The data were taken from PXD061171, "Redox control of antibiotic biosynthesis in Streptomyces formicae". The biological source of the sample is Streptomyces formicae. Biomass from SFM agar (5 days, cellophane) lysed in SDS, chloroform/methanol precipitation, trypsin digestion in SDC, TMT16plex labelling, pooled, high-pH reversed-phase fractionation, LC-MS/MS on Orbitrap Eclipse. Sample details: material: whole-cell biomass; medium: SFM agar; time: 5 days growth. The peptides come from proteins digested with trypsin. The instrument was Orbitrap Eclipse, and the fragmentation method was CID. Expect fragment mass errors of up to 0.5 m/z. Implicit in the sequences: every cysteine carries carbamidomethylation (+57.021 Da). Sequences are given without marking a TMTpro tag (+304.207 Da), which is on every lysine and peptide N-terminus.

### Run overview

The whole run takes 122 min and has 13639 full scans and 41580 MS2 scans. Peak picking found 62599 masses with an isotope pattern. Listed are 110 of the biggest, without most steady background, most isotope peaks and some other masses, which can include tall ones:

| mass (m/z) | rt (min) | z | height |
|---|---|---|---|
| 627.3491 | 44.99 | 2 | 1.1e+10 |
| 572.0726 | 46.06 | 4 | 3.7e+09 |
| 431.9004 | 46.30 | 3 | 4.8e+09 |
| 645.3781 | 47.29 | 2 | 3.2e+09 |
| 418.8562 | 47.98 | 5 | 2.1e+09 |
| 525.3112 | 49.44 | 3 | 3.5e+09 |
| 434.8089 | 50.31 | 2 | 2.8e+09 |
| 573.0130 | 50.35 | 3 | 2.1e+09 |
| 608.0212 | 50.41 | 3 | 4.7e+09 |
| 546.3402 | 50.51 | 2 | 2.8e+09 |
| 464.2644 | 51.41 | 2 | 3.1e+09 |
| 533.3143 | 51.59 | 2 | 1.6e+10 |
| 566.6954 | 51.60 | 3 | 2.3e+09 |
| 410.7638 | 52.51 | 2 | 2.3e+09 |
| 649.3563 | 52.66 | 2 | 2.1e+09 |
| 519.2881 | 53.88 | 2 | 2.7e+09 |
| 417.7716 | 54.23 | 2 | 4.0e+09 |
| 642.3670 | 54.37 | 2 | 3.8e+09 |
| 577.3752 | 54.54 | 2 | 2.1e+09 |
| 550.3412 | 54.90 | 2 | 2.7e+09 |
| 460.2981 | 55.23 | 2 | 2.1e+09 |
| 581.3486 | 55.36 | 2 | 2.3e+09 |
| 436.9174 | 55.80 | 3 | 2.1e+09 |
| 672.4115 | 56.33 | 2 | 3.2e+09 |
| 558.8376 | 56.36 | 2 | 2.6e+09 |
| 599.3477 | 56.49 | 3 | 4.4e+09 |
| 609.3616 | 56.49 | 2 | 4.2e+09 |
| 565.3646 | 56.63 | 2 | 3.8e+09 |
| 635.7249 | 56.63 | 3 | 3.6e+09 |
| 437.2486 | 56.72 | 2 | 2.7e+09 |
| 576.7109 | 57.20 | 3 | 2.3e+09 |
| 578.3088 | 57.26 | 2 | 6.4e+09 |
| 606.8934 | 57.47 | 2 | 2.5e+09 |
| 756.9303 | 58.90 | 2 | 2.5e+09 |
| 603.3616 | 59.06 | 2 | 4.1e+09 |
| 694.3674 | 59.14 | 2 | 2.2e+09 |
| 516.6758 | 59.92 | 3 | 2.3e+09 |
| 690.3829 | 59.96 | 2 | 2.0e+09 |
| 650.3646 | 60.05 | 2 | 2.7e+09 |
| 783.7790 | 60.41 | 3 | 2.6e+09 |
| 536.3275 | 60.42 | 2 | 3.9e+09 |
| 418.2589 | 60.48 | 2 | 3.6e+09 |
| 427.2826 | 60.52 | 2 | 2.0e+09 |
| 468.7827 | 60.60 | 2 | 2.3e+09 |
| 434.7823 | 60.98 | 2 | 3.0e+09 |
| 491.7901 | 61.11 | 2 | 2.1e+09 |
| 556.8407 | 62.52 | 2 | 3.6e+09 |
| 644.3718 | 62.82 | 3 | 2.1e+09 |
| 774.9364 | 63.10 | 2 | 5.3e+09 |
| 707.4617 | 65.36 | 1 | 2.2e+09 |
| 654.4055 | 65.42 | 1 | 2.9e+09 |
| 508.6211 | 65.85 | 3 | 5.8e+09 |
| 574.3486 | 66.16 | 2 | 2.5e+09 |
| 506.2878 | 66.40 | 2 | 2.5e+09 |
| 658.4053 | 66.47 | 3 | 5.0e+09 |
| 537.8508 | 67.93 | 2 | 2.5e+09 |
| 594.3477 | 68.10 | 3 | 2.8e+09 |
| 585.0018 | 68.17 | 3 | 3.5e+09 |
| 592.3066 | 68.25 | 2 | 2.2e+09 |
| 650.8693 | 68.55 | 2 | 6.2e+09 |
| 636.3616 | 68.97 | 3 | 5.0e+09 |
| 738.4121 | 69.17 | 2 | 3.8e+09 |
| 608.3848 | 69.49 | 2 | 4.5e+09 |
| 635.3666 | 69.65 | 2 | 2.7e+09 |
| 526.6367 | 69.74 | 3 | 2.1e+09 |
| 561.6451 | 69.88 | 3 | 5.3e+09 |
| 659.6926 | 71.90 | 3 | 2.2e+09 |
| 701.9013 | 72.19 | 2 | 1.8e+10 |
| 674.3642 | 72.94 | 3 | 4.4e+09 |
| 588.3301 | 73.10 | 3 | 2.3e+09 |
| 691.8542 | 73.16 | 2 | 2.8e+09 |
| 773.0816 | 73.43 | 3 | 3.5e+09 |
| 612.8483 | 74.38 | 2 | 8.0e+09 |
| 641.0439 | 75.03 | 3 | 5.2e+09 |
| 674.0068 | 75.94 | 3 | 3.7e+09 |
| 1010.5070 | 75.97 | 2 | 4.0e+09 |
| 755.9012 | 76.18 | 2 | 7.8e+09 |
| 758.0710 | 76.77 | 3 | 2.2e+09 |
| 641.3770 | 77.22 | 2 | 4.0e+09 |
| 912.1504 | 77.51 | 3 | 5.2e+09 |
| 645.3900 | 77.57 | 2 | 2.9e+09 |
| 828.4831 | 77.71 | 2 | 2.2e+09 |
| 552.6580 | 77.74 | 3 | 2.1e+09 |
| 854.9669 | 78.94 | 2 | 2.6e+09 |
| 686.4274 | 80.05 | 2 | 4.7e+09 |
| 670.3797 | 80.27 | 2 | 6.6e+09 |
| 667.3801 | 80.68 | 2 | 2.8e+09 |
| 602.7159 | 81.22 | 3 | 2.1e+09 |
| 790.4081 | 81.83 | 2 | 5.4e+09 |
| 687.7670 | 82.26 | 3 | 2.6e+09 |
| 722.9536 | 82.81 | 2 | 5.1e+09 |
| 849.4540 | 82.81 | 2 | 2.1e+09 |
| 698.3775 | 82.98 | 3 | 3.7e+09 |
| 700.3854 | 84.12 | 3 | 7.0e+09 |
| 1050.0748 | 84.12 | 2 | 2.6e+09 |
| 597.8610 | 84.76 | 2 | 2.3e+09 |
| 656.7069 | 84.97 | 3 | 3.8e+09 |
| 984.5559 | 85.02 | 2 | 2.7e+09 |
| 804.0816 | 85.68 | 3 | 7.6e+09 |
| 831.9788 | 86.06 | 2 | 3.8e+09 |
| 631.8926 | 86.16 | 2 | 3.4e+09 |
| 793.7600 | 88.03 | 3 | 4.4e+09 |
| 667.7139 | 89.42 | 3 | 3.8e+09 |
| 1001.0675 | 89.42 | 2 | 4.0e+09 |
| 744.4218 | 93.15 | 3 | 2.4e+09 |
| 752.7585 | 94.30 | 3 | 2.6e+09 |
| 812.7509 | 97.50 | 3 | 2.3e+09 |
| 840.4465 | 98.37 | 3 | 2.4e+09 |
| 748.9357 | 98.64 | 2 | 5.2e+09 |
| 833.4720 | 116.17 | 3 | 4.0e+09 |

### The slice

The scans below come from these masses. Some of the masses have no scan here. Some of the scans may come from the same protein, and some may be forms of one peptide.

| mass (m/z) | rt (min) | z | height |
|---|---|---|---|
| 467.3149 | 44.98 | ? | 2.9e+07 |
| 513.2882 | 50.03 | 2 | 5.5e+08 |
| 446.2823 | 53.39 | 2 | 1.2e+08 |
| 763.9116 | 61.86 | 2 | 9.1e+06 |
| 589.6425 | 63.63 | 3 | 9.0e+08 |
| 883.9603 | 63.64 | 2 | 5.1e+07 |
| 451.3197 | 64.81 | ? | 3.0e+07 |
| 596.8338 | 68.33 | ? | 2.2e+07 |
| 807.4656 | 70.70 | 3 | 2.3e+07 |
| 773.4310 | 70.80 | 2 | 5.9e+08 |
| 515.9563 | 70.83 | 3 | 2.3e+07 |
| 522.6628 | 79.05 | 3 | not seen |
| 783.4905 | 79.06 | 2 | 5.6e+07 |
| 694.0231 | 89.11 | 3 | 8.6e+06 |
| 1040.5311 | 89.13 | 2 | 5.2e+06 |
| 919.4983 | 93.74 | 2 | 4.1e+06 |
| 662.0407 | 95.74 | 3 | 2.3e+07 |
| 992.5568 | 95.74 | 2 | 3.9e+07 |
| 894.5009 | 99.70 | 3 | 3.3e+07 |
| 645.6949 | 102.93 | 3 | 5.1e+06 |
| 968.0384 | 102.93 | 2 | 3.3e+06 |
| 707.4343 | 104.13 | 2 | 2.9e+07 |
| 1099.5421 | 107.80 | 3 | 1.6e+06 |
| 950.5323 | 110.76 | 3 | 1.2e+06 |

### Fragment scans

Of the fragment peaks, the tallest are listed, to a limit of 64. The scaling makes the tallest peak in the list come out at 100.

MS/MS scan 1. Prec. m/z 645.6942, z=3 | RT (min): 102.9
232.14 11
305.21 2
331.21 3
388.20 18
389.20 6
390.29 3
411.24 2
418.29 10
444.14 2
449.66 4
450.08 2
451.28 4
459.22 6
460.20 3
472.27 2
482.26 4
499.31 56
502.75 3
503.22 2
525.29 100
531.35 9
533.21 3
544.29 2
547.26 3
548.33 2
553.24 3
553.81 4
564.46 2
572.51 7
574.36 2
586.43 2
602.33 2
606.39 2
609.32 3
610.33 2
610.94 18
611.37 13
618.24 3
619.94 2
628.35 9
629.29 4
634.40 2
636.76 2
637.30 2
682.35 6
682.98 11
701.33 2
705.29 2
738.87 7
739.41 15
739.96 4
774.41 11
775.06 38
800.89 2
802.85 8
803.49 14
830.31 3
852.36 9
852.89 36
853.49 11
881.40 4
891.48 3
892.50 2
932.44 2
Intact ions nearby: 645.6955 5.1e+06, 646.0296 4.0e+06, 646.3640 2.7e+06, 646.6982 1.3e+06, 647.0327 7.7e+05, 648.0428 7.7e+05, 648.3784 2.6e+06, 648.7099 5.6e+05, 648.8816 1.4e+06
Assignment: STLVGEITEELAGVGR [0.90]
Peak identities: 852.89 = b14^2+, 388.20 = y4, 739.41 = b11^2+, 232.14 = y2, 774.41 = b12^2+, 572.51 = y6, 459.22 = y5, 389.20 = y4 M+1, 682.35 = b10^2+, 830.31 = y8, 891.48 = b6, 331.21 = y3, 606.39 = b3, 892.50 = b6 M+1

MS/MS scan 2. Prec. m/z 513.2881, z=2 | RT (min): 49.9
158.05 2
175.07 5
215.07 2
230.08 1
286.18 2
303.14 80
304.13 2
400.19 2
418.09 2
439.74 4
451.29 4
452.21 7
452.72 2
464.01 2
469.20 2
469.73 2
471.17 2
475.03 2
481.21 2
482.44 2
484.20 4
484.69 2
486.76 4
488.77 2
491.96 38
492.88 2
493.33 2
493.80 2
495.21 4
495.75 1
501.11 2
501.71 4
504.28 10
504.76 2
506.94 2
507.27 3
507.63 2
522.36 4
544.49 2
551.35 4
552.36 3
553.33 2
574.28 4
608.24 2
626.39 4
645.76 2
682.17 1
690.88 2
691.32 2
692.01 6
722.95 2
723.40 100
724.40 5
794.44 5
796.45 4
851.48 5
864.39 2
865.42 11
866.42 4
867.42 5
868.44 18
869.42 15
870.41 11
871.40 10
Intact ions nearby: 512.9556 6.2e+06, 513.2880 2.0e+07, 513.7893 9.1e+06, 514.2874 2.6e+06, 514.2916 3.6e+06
Assignment: FVGDAGR [0.99]
Peak identities: 723.40 = b4, 303.14 = y3, 504.28 = parent-18^2+, 452.21 = b1, 794.44 = b5, 851.48 = b6, 724.40 = b4 M+1, 175.07 = y1, 551.35 = b2, 574.28 = y6, 286.18 = y3-17

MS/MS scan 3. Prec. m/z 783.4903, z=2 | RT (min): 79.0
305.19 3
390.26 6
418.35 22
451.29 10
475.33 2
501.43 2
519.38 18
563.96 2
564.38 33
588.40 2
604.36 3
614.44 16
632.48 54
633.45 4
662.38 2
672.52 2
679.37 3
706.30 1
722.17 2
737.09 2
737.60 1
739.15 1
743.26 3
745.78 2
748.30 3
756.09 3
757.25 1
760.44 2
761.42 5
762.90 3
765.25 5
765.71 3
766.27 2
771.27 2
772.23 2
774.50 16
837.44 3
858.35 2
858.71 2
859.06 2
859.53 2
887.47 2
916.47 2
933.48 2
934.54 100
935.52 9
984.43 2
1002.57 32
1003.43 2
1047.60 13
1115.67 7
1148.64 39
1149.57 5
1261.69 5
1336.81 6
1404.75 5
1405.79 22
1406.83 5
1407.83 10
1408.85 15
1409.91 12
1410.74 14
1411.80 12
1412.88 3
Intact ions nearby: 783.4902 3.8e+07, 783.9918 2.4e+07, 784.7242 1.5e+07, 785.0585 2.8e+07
Assignment: ITLPGTDLK [0.99]
Peak identities: 934.54 = y6, 632.48 = b3, 1148.64 = y8, 564.38 = y2, 1002.57 = b7, 418.35 = b1, 519.38 = b2, 774.50 = parent-18^2+, 614.44 = b3-18, 1047.60 = y7, 451.29 = y1, 935.52 = y6 M+1, 1115.67 = b8, 390.26 = a1, 1149.57 = y8 M+1, 633.45 = b3 M+1, 837.44 = y5, 604.36 = a3, 679.37 = y3, 887.47 = b6, 501.43 = b2-18, 1003.43 = b7 M+1

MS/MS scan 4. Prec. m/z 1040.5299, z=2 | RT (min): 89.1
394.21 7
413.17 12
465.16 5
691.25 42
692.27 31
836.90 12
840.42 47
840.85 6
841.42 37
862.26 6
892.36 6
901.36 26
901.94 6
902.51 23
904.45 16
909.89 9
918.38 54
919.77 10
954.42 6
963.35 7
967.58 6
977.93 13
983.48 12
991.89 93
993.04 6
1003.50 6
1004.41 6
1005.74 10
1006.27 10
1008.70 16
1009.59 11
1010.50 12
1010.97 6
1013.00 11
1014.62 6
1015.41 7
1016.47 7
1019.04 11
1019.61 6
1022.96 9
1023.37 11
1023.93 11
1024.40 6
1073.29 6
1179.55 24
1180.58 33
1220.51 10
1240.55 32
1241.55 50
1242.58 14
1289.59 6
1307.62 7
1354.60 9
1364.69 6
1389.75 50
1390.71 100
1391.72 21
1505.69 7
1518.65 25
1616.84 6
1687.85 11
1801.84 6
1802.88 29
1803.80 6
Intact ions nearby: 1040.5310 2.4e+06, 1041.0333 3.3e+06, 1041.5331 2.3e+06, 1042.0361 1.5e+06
Assignment: TSSFLPAGNPLPEADPY [0.99]
Peak identities: 1389.75 = b11, 840.42 = b5, 691.25 = y6, 1240.55 = y12, 901.36 = y8, 1179.55 = b9, 1008.70 = b7, 1009.59 = b7 M+1, 394.21 = y3, 1015.41 = y9, 1801.84 = b15, 465.16 = y4

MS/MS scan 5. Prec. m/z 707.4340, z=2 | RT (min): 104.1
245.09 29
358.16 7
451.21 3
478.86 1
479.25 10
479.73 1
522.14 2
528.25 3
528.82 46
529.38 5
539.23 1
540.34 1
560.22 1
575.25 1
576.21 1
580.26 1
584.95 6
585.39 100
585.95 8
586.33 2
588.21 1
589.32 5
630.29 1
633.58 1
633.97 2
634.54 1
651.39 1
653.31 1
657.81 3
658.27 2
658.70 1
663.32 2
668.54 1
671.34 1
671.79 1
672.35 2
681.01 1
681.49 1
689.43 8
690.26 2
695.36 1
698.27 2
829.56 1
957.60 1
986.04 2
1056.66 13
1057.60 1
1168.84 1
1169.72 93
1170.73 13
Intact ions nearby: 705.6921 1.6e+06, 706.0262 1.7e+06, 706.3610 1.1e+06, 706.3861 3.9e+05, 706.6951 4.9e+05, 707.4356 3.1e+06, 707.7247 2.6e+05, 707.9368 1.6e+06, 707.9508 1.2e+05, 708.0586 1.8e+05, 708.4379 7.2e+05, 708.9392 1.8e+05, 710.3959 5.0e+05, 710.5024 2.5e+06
Assignment: VLQALGAVIPE [0.99]
Peak identities: 585.39 = y6, 1169.72 = b9, 245.09 = y2, 1056.66 = b8, 1170.73 = b9 M+1, 358.16 = y3, 528.25 = y5, 1057.60 = b8 M+1

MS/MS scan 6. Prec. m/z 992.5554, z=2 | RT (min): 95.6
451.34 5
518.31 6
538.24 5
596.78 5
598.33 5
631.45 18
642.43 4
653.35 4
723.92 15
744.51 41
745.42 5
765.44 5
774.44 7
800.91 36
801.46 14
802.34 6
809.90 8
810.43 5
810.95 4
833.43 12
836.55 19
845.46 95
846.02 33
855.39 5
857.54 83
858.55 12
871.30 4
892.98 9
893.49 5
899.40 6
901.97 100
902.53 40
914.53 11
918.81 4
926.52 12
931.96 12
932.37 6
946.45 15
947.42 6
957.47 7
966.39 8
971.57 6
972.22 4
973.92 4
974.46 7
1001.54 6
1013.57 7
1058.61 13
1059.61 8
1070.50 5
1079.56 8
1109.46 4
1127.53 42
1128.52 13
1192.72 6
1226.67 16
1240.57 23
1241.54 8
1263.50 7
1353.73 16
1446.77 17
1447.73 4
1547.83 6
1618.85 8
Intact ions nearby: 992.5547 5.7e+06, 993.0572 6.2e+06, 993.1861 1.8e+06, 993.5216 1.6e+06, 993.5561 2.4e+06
Assignment: NVIIIGSGPAGYTAALY [0.99]
Peak identities: 857.54 = b5, 1127.53 = y12, 744.51 = b4, 1240.57 = y13, 631.45 = b3, 1446.77 = b12, 1353.73 = y14, 1226.67 = b10, 1058.61 = b8, 1128.52 = y12 M+1, 926.52 = y9, 858.55 = b5 M+1, 914.53 = b6, 1241.54 = y13 M+1, 1059.61 = b8 M+1, 1618.85 = b14, 1001.54 = b7, 518.31 = b2, 1070.50 = y11, 745.42 = b4 M+1, 538.24 = y5, 1447.73 = b12 M+1, 1109.46 = y12-18

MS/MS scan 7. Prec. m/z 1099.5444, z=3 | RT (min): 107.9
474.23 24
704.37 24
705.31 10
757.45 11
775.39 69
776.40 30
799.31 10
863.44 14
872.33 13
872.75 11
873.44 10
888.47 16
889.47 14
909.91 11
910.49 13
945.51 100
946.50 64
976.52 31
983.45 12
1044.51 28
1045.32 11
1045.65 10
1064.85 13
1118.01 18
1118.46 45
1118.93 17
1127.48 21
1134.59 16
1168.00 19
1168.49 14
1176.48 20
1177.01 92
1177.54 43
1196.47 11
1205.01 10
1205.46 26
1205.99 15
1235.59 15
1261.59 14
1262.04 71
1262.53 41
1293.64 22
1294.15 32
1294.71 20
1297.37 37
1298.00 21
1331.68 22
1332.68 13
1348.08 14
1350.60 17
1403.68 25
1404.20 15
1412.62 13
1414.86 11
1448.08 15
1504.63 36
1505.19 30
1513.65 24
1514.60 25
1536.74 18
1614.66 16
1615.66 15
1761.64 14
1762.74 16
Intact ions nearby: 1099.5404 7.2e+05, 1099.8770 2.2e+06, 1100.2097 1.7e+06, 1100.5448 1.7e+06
Assignment: TIDNDLSATDYTFGFDTAVGIATEAIDR [0.99]
Peak identities: 945.51 = y9, 1177.01 = b19^2+, 1262.04 = b21^2+, 775.39 = y7, 946.50 = y9 M+1, 1297.37 = b22^2+, 1504.63 = b26^2+, 976.52 = b6, 776.40 = y7 M+1, 1044.51 = y10, 1514.60 = b11 M+1, 704.37 = y6, 474.23 = y4, 1513.65 = b11, 1331.68 = y13, 1127.48 = b18^2+, 1118.01 = y21^2+ or b18-18^2+, 1350.60 = b10, 888.47 = y8, 1614.66 = b12, 1134.59 = b8, 1235.59 = b9, 1615.66 = b12 M+1, 863.44 = b5, 983.45 = b15^2+, 1045.32 = y10 M+1, 909.91 = b14^2+, 757.45 = y7-18 or b11^2+, 1205.01 = b20^2+, 705.31 = y6 M+1

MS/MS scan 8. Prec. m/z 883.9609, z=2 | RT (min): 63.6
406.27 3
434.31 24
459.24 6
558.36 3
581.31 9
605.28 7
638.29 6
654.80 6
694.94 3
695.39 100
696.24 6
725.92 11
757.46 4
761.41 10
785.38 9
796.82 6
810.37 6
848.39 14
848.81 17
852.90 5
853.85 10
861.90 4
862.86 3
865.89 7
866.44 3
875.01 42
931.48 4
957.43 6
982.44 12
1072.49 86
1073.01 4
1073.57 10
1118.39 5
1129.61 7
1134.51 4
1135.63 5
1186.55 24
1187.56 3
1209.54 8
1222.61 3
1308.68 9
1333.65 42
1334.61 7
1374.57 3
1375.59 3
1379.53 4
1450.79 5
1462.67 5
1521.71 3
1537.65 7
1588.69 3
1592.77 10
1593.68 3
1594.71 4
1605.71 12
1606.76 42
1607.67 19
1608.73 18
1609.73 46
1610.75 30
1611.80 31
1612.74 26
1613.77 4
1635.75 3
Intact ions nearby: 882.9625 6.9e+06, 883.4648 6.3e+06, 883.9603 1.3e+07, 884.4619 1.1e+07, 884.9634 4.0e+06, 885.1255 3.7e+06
Assignment: EFGFTADHVAAAAR [0.99]
Peak identities: 695.39 = y7, 1072.49 = b7, 1333.65 = y13, 875.01 = parent-18^2+, 434.31 = b1, 1186.55 = y12, 982.44 = y10, 725.92 = b11^2+, 1592.77 = b13, 761.41 = b12^2+, 785.38 = b4, 581.31 = b2, 1308.68 = b9, 1209.54 = b8, 1334.61 = y13 M+1, 605.28 = b8^2+, 1129.61 = y11, 810.37 = y8, 459.24 = y5, 696.24 = y7 M+1, 638.29 = b3, 957.43 = b6, 1450.79 = b11, 1379.53 = b10, 757.46 = a4, 1593.68 = b13 M+1, 1187.56 = y12 M+1, 558.36 = y6, 406.27 = a1, 1521.71 = b12

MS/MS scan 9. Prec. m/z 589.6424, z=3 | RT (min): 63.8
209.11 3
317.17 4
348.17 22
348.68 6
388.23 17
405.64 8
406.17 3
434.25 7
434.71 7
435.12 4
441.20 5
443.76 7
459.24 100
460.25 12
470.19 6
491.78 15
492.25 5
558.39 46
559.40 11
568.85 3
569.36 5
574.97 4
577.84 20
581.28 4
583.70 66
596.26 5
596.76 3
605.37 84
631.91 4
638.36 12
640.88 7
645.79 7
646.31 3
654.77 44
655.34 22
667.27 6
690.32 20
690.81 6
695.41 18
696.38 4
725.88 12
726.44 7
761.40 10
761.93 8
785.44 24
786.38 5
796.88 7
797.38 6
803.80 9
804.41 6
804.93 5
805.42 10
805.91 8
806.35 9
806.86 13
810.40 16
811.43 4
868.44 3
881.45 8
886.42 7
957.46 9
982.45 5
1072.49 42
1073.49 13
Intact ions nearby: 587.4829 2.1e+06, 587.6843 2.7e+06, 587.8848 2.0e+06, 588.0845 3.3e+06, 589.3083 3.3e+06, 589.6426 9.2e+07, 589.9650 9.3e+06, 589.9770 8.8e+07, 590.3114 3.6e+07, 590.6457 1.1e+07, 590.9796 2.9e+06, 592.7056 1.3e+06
Same neutral mass as scan 8, in a different charge state and at about the same time. Recurring here: that scan's b8^2+, b11^2+, b12^2+, y5, y6, y7, y8 and y10.
Assignment: EFGFTADHVAAAAR [0.99]
Peak identities: 459.24 = y5, 605.37 = b8^2+, 583.70 = parent-18^3+, 558.39 = y6, 654.77 = b9^2+, 1072.49 = b7, 785.44 = b4, 348.17 = y7^2+, 690.32 = b10^2+, 695.41 = y7, 388.23 = y4, 810.40 = y8, 491.78 = y10^2+, 1073.49 = b7 M+1, 460.25 = y5 M+1, 638.36 = b3, 725.88 = b11^2+, 559.40 = y6 M+1, 761.40 = b12^2+, 957.46 = b6, 405.64 = y8^2+, 881.45 = y9, 796.88 = b13^2+, 886.42 = b5, 434.25 = b1, 667.27 = y13^2+, 786.38 = b4 M+1, 982.45 = y10, 581.28 = b2, 811.43 = y8 M+1, 696.38 = y7 M+1, 317.17 = y3, 868.44 = b5-18

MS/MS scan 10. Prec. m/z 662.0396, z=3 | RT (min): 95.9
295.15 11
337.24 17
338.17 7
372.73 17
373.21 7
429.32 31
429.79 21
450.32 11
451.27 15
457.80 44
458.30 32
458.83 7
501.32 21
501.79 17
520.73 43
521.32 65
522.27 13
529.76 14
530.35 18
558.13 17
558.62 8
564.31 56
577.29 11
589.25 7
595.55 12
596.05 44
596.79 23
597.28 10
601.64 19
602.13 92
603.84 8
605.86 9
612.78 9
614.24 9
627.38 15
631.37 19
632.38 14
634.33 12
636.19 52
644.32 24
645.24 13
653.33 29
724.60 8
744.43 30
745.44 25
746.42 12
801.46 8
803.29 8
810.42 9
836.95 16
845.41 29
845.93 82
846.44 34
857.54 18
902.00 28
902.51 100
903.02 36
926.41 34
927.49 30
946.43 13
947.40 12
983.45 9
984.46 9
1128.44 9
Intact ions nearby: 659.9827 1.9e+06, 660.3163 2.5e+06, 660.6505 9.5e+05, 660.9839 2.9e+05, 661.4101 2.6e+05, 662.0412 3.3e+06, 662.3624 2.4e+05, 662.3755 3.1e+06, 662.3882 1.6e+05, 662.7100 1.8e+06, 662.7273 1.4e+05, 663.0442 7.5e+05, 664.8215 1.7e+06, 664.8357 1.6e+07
Same neutral mass as scan 6, in a different charge state and at about the same time. The peaks in common include that scan's b3, b4, b5 and y9.
Assignment: NVIIIGSGPAGYTAALY [0.90]
Peak identities: 902.51 = b16^2+, 845.93 = b15^2+, 520.73 = b8-18^2+, 926.41 = y9, 744.43 = b4, 501.32 = b2-17 or b7^2+, 631.37 = b3, 857.54 = b5, 529.76 = b8^2+, 295.15 = y2, 810.42 = b14^2+, 614.24 = b10^2+ or b3-17, 983.45 = y10

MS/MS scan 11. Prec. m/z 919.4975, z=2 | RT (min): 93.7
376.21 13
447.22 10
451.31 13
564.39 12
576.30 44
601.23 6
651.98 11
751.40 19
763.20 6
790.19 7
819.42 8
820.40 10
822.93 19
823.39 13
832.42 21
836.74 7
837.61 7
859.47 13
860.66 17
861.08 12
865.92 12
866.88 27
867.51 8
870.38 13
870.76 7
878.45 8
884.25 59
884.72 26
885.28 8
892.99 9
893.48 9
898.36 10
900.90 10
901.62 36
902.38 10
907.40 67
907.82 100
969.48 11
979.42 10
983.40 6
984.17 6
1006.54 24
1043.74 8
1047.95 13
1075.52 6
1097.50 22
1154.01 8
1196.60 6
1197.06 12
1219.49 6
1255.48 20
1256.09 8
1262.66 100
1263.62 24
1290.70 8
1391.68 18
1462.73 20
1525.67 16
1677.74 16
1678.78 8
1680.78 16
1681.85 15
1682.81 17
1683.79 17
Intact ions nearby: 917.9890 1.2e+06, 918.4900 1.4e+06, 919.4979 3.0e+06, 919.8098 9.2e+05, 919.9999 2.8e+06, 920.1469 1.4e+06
Assignment: AAEPWFPAAYAALR [0.90]
Peak identities: 1262.66 = y11, 576.30 = b3, 1263.62 = y11 M+1, 1006.54 = b6, 832.42 = y8, 1462.73 = y13, 1391.68 = y12, 859.47 = b5, 376.21 = b1, 979.42 = y9, 447.22 = b2, 1075.52 = a7

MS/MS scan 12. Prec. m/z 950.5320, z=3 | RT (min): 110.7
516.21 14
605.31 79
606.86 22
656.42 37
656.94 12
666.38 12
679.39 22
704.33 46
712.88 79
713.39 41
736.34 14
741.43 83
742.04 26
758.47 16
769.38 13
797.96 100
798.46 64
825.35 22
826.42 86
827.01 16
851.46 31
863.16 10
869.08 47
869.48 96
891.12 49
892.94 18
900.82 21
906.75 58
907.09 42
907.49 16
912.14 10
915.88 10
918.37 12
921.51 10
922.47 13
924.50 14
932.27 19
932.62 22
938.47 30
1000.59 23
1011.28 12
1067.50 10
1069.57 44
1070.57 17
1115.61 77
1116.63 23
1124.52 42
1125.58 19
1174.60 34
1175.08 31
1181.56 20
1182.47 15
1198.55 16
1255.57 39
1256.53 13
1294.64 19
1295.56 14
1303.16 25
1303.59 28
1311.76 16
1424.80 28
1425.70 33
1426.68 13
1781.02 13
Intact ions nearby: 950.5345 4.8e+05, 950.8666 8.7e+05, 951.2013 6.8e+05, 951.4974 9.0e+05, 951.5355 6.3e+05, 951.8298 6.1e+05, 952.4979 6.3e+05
Assignment: LVQIELDPVIGLGEPDQQVQELL [0.90]
Peak identities: 797.96 = b12^2+, 869.48 = b5-18, 826.42 = b13^2+, 741.43 = b11^2+, 1115.61 = b7, 891.12 = b14^2+, 1069.57 = y9, 1255.57 = y11, 1174.60 = b19^2+, 1425.70 = y13, 1303.59 = b21^2+, 1424.80 = b10, 1116.63 = b7 M+1, 1000.59 = b6, 606.86 = b8^2+, 1181.56 = y10-17, 1070.57 = y9 M+1, 1311.76 = b9, 1198.55 = y10, 758.47 = b4, 1182.47 = y10-17 M+1, 1426.68 = y13 M+1, 1781.02 = b14, 1256.53 = y11 M+1

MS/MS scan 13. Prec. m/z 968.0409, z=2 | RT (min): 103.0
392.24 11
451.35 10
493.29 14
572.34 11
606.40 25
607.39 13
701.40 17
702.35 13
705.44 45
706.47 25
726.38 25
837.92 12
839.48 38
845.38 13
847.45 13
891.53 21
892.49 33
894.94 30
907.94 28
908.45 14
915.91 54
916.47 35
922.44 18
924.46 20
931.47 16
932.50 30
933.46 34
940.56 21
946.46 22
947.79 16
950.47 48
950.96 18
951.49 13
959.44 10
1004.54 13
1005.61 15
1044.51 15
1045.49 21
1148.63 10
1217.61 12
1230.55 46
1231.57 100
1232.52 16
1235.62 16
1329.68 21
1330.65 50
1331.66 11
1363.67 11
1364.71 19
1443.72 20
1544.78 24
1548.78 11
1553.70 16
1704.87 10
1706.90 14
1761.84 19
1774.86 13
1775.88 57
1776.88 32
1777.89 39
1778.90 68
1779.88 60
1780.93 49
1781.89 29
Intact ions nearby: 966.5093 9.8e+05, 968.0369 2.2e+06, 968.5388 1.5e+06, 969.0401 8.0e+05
The same neutral mass as scan 1, at another charge and at about the same time. Recurring here: scan 1's b3, b6 and y6.
Assignment: STLVGEITEELAGVGR [0.90]
Peak identities: 1230.55 = y12, 705.44 = b4, 606.40 = b3, 706.47 = b4 M+1, 891.53 = b6, 1329.68 = y13, 701.40 = y7, 931.47 = y9, 1044.51 = y10, 493.29 = b2, 1004.54 = b7, 607.39 = b3 M+1, 572.34 = y6, 1363.67 = b10, 392.24 = b1

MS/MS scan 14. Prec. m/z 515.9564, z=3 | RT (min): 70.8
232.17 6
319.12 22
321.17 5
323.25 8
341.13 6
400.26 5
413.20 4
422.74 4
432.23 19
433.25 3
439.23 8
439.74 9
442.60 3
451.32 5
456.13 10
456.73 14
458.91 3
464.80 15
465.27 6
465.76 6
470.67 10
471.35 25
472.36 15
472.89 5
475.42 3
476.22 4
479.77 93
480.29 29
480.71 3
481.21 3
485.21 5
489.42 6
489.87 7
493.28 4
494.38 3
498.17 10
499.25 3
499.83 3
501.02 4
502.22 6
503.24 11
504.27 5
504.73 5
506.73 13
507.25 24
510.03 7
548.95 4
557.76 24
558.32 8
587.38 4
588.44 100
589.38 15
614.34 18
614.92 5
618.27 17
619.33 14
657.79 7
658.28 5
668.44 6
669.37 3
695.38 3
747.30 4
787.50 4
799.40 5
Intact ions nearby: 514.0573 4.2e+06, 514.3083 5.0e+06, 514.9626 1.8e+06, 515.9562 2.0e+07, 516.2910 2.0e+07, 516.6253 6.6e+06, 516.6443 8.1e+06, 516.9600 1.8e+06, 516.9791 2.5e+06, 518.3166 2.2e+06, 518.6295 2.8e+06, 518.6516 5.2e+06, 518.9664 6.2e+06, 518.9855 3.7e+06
Assignment: LGLPNEDALSGR [0.99]
Peak identities: 588.44 = b3, 479.77 = y9^2+, 557.76 = b8^2+, 319.12 = y3, 432.23 = y4, 614.34 = b9^2+, 618.27 = y6, 464.80 = b6^2+, 589.38 = b3 M+1, 503.24 = y5, 470.67 = y9-18^2+, 232.17 = y2, 485.21 = y5-18, 799.40 = b5, 747.30 = y7, 433.25 = y4 M+1

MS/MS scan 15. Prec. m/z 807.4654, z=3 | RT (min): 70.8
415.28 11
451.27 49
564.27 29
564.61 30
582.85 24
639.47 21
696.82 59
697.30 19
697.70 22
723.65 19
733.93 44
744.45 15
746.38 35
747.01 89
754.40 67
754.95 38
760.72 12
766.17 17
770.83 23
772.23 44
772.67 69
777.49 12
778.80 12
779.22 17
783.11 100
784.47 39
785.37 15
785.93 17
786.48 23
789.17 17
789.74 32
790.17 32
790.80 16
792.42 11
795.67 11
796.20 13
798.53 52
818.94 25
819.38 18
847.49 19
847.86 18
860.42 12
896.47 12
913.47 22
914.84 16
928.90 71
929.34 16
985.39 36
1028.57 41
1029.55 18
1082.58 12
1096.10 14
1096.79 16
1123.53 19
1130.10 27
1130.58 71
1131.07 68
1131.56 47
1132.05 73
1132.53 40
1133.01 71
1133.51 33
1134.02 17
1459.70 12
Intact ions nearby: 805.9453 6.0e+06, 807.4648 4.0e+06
Assignment: KGQLELDDEGYLK [0.99]
Peak identities: 928.90 = b11^2+, 754.40 = b8^2+, 696.82 = b7^2+, 451.27 = y1, 1028.57 = y6, 784.47 = y4, 985.39 = b12^2+, 564.61 = y2, 818.94 = b9^2+, 582.85 = b5^2+, 913.47 = y5, 639.47 = b6^2+, 847.49 = b10^2+, 1029.55 = y6 M+1, 785.37 = y4 M+1, 777.49 = b2-17, 896.47 = y5-17

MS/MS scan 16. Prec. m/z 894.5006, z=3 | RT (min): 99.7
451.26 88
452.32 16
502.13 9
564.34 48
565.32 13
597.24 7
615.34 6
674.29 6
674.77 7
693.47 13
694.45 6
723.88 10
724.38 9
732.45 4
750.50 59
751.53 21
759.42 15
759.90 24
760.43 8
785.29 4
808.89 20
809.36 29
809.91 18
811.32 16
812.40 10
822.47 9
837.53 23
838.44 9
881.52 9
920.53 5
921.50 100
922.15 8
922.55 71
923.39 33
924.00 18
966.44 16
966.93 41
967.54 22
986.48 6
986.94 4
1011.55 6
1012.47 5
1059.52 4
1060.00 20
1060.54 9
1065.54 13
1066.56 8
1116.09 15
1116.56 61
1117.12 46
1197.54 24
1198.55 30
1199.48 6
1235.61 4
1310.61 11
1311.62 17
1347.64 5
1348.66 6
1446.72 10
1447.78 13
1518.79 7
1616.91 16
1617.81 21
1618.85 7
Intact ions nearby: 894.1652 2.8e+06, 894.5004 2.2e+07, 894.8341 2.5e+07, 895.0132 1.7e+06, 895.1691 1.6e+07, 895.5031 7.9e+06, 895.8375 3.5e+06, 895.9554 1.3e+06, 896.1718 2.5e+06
Assignment: FGAELVPDDVVAVDLSGEIK [0.99]
Peak identities: 921.50 = b6, 451.26 = y1, 1116.56 = b19^2+, 750.50 = y4, 564.34 = y2, 966.93 = b16^2+, 809.36 = b13^2+, 759.90 = b12^2+, 837.53 = y5, 751.53 = y4 M+1, 1060.00 = b18^2+, 1616.91 = b13, 693.47 = y3, 1065.54 = y7, 565.32 = y2 M+1, 723.88 = b11^2+, 1446.72 = b11, 822.47 = b5, 838.44 = y5 M+1, 1066.56 = y7 M+1, 694.45 = y3 M+1, 674.29 = b10^2+, 1347.64 = b10, 986.94 = y16^2+, 1235.61 = y9, 732.45 = y4-18

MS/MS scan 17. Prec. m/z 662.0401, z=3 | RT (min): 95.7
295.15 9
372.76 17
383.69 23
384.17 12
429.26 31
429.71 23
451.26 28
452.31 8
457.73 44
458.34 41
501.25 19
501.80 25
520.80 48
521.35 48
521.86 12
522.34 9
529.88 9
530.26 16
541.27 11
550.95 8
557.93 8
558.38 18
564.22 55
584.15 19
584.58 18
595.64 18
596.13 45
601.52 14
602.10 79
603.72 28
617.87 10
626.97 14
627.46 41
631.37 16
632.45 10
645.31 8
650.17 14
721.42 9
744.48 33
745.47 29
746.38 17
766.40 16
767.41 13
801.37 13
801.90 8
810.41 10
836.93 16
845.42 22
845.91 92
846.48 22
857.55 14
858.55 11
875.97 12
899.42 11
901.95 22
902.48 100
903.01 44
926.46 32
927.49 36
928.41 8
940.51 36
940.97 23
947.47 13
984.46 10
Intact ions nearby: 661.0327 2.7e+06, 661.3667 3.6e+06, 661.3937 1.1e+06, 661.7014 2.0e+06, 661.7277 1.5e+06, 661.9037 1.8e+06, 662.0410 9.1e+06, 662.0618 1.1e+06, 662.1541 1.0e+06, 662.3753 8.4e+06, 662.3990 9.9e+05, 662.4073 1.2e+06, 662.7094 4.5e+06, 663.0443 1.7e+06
Same precursor as scan 10 and at about the same time. Shared peaks include that scan's b3, b4, b5, b8^2+, b15^2+, b16^2+, y2 and y9.
Assignment: NVIIIGSGPAGYTAALY [0.90]
Peak identities: 902.48 = b16^2+, 845.91 = b15^2+, 520.80 = b8-18^2+, 744.48 = b4, 926.46 = y9, 631.37 = b3, 857.55 = b5, 529.88 = b8^2+, 295.15 = y2

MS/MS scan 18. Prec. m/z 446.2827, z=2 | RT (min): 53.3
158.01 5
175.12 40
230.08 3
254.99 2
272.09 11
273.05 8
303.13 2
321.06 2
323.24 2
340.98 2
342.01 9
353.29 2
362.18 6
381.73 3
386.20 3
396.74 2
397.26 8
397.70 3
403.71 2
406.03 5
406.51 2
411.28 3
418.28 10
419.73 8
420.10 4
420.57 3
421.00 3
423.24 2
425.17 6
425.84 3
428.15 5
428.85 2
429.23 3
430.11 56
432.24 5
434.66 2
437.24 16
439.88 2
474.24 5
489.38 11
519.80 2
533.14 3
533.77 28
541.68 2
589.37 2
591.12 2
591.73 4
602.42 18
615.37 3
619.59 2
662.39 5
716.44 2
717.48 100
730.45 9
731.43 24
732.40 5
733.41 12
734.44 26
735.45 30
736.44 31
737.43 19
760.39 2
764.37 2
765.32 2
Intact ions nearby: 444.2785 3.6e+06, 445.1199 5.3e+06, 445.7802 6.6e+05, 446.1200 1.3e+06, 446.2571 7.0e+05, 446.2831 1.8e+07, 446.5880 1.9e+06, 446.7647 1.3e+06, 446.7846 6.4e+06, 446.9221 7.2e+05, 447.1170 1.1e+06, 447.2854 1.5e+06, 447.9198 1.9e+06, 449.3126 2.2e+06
Assignment: unknown

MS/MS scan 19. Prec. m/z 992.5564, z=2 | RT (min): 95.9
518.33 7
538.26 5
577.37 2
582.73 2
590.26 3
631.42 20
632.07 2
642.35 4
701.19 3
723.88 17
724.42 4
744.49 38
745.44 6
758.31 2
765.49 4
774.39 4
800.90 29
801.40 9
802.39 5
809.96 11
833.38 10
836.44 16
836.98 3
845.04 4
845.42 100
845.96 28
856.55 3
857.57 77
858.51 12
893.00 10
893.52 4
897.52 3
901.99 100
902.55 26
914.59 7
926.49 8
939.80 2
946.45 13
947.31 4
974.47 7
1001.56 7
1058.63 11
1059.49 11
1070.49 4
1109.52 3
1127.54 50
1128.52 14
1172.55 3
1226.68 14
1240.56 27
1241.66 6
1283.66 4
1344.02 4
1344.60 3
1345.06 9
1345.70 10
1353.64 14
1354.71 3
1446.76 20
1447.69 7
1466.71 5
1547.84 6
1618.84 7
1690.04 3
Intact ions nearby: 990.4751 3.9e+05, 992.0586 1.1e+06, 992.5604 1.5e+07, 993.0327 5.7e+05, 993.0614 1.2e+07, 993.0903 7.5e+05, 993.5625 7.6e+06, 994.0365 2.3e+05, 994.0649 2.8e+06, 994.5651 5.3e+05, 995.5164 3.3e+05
The same neutral mass as scan 17, at another charge and at about the same time. Shared peaks include scan 17's b3, b4, b5 and y9.
Assignment: NVIIIGSGPAGYTAALY [0.99]
Peak identities: 857.57 = b5, 1127.54 = y12, 744.49 = b4, 1240.56 = y13, 631.42 = b3, 1446.76 = b12, 1353.64 = y14, 1226.68 = b10, 1128.52 = y12 M+1, 858.51 = b5 M+1, 1058.63 = b8, 926.49 = y9, 914.59 = b6, 1618.84 = b14, 1001.56 = b7, 1447.69 = b12 M+1, 518.33 = b2, 1241.66 = y13 M+1, 745.44 = b4 M+1, 538.26 = y5, 1466.71 = y15, 1070.49 = y11, 1283.66 = b11, 1354.71 = y14 M+1, 1109.52 = y12-18, 701.19 = y6, 1690.04 = b15, 897.52 = b6-17, 758.31 = y7

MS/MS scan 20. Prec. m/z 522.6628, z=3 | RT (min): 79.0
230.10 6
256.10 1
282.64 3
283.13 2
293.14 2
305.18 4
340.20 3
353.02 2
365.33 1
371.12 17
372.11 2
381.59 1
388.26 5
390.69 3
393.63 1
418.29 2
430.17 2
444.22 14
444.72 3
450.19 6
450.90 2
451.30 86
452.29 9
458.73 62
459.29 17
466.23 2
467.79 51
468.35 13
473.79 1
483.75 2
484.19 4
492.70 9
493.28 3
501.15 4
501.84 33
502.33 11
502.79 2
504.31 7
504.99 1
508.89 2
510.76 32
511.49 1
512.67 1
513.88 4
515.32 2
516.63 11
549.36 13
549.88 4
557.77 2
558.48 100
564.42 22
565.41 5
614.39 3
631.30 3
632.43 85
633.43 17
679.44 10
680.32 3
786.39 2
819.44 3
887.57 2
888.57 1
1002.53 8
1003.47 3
Same neutral mass as scan 3, in a different charge state and at about the same time. Shared peaks include scan 3's b1, b3, b6, b7, y1, y2 and y3.
Assignment: ITLPGTDLK [0.99]
Peak identities: 558.48 = b8^2+, 451.30 = y1, 632.43 = b3, 458.73 = y6-18^2+, 467.79 = y6^2+, 501.84 = b7^2+, 564.42 = y2, 633.43 = b3 M+1, 444.22 = b6^2+, 549.36 = b8-18^2+, 516.63 = parent-18^3+, 679.44 = y3, 452.29 = y1 M+1, 492.70 = b7-18^2+, 1002.53 = b7, 565.41 = y2 M+1, 390.69 = y4^2+, 1003.47 = b7 M+1, 680.32 = y3 M+1, 340.20 = y3^2+, 614.39 = b3-18, 418.29 = b1, 515.32 = y7-18^2+, 887.57 = b6, 888.57 = b6 M+1

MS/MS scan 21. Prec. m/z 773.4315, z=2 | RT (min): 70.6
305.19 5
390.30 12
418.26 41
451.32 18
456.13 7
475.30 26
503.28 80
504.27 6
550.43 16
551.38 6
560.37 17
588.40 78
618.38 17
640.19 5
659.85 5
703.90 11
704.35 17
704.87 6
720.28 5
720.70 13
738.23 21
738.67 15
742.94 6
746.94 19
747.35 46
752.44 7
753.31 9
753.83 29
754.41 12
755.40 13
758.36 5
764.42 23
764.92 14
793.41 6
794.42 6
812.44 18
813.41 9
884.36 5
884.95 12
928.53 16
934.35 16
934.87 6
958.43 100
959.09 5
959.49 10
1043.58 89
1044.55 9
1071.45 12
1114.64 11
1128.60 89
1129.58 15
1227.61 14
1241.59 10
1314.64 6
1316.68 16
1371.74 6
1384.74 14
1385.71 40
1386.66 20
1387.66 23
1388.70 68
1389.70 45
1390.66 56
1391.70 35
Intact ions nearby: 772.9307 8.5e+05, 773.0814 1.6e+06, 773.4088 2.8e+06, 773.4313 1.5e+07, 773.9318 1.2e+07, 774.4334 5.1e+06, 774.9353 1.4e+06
The same neutral mass as scan 14, in a different charge state and at about the same time. Recurring here: that scan's b3, y5, y6 and y7.
Assignment: LGLPNEDALSGR [0.99]
Peak identities: 958.43 = y9, 1128.60 = y11, 1043.58 = b7, 503.28 = y5, 588.40 = b3, 747.35 = y7, 418.26 = b1, 475.30 = b2, 764.42 = parent-18^2+, 618.38 = y6, 560.37 = a3, 928.53 = b6, 1129.58 = y11 M+1, 1227.61 = b9, 390.30 = a1, 1071.45 = y10, 1114.64 = b8, 1044.55 = b7 M+1, 1371.74 = b11, 504.27 = y5 M+1, 1314.64 = b10

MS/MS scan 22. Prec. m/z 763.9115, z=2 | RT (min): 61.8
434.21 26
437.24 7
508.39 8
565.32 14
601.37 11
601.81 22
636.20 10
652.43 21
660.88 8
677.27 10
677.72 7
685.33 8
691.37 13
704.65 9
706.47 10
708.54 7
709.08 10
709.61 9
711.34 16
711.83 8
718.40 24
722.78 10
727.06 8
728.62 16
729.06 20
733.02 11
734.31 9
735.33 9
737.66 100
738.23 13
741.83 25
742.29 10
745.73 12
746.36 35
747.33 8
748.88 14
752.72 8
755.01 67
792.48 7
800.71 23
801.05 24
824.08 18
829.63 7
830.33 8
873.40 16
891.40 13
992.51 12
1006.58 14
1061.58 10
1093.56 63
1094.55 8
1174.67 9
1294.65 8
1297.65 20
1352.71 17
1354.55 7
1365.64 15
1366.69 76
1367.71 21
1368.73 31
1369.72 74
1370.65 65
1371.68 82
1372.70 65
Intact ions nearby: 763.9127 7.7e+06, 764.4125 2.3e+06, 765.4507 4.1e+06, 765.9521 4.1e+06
Assignment: ESGLTVTSLCR [0.99]
Peak identities: 755.01 = parent-18^2+, 1093.56 = y10, 434.21 = b1, 718.40 = y6-17, 1352.71 = b10, 873.40 = b6-18, 1006.58 = y9, 691.37 = b4, 891.40 = b6, 992.51 = b7, 1061.58 = b8-18, 636.20 = y5, 1174.67 = b9-18, 1094.55 = y10 M+1, 792.48 = b5

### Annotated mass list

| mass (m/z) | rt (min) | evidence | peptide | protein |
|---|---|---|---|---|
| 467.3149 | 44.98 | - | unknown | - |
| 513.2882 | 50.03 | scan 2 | FVGDAGR | Transketolase (A0A291Q5W8) |
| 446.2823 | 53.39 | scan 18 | unknown | - |
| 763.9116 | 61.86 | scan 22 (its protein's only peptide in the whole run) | ESGLTVTSLCR | Sugar phosphate isomerases/epimerase (A0A291Q8F5) (rests on one peptide) |
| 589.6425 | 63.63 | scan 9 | EFGFTADHVAAAAR | Transketolase (A0A291Q5W8) |
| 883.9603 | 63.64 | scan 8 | EFGFTADHVAAAAR | Transketolase (A0A291Q5W8) |
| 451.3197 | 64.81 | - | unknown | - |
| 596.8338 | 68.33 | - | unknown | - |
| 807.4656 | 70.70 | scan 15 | KGQLELDDEGYLK | Thioredoxin reductase (A0A291QBI7) |
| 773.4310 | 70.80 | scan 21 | LGLPNEDALSGR | Thioredoxin reductase (A0A291QBI7) |
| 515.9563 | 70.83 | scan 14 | LGLPNEDALSGR | Thioredoxin reductase (A0A291QBI7) |
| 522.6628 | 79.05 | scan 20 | ITLPGTDLK | HipA-like kinase domain-containing protein (A0A291Q2W2) |
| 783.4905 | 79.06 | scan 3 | ITLPGTDLK | HipA-like kinase domain-containing protein (A0A291Q2W2) |
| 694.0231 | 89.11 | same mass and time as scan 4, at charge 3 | TSSFLPAGNPLPEADPY | Transketolase (A0A291Q5W8) |
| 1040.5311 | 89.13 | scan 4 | TSSFLPAGNPLPEADPY | Transketolase (A0A291Q5W8) |
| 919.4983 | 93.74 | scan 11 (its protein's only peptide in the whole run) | AAEPWFPAAYAALR | Hydrolase, alpha/beta fold family (A0A291QAX3) (rests on one peptide) |
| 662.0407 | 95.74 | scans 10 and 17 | NVIIIGSGPAGYTAALY | Thioredoxin reductase (A0A291QBI7) |
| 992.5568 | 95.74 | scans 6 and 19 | NVIIIGSGPAGYTAALY | Thioredoxin reductase (A0A291QBI7) |
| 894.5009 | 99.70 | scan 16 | FGAELVPDDVVAVDLSGEIK | Thioredoxin reductase (A0A291QBI7) |
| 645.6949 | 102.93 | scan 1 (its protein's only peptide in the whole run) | STLVGEITEELAGVGR | UvrABC system protein A (A0A291QLV9) (rests on one peptide) |
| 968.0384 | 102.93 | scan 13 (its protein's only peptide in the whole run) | STLVGEITEELAGVGR | UvrABC system protein A (A0A291QLV9) (rests on one peptide) |
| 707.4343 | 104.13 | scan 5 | VLQALGAVIPE | Transketolase (A0A291Q5W8) |
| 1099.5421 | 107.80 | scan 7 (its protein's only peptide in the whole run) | TIDNDLSATDYTFGFDTAVGIATEAIDR | pfp (rests on one peptide) |
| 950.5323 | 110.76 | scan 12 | LVQIELDPVIGLGEPDQQVQELL | HipA-like kinase domain-containing protein (A0A291Q2W2) |

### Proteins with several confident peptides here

- Scans 2, 4, 5, 8 and 9: 4 peptides of Transketolase (KY5_1859, A0A291Q5W8). These scans cover residues 380-390, 409-425, 649-655 and 674-687 of its 695 residues.
- Scans 3, 12 and 20: 2 peptides of HipA-like kinase domain-containing protein (KY5_1082c, A0A291Q2W2). These scans cover residues 70-92 and 251-259 of its 263 residues.
- Scans 6, 10, 14, 15, 16, 17, 19 and 21: 4 peptides of Thioredoxin reductase (KY5_4053, A0A291QBI7). These scans cover residues 6-22, 75-94, 120-131 and 249-261 of its 319 residues.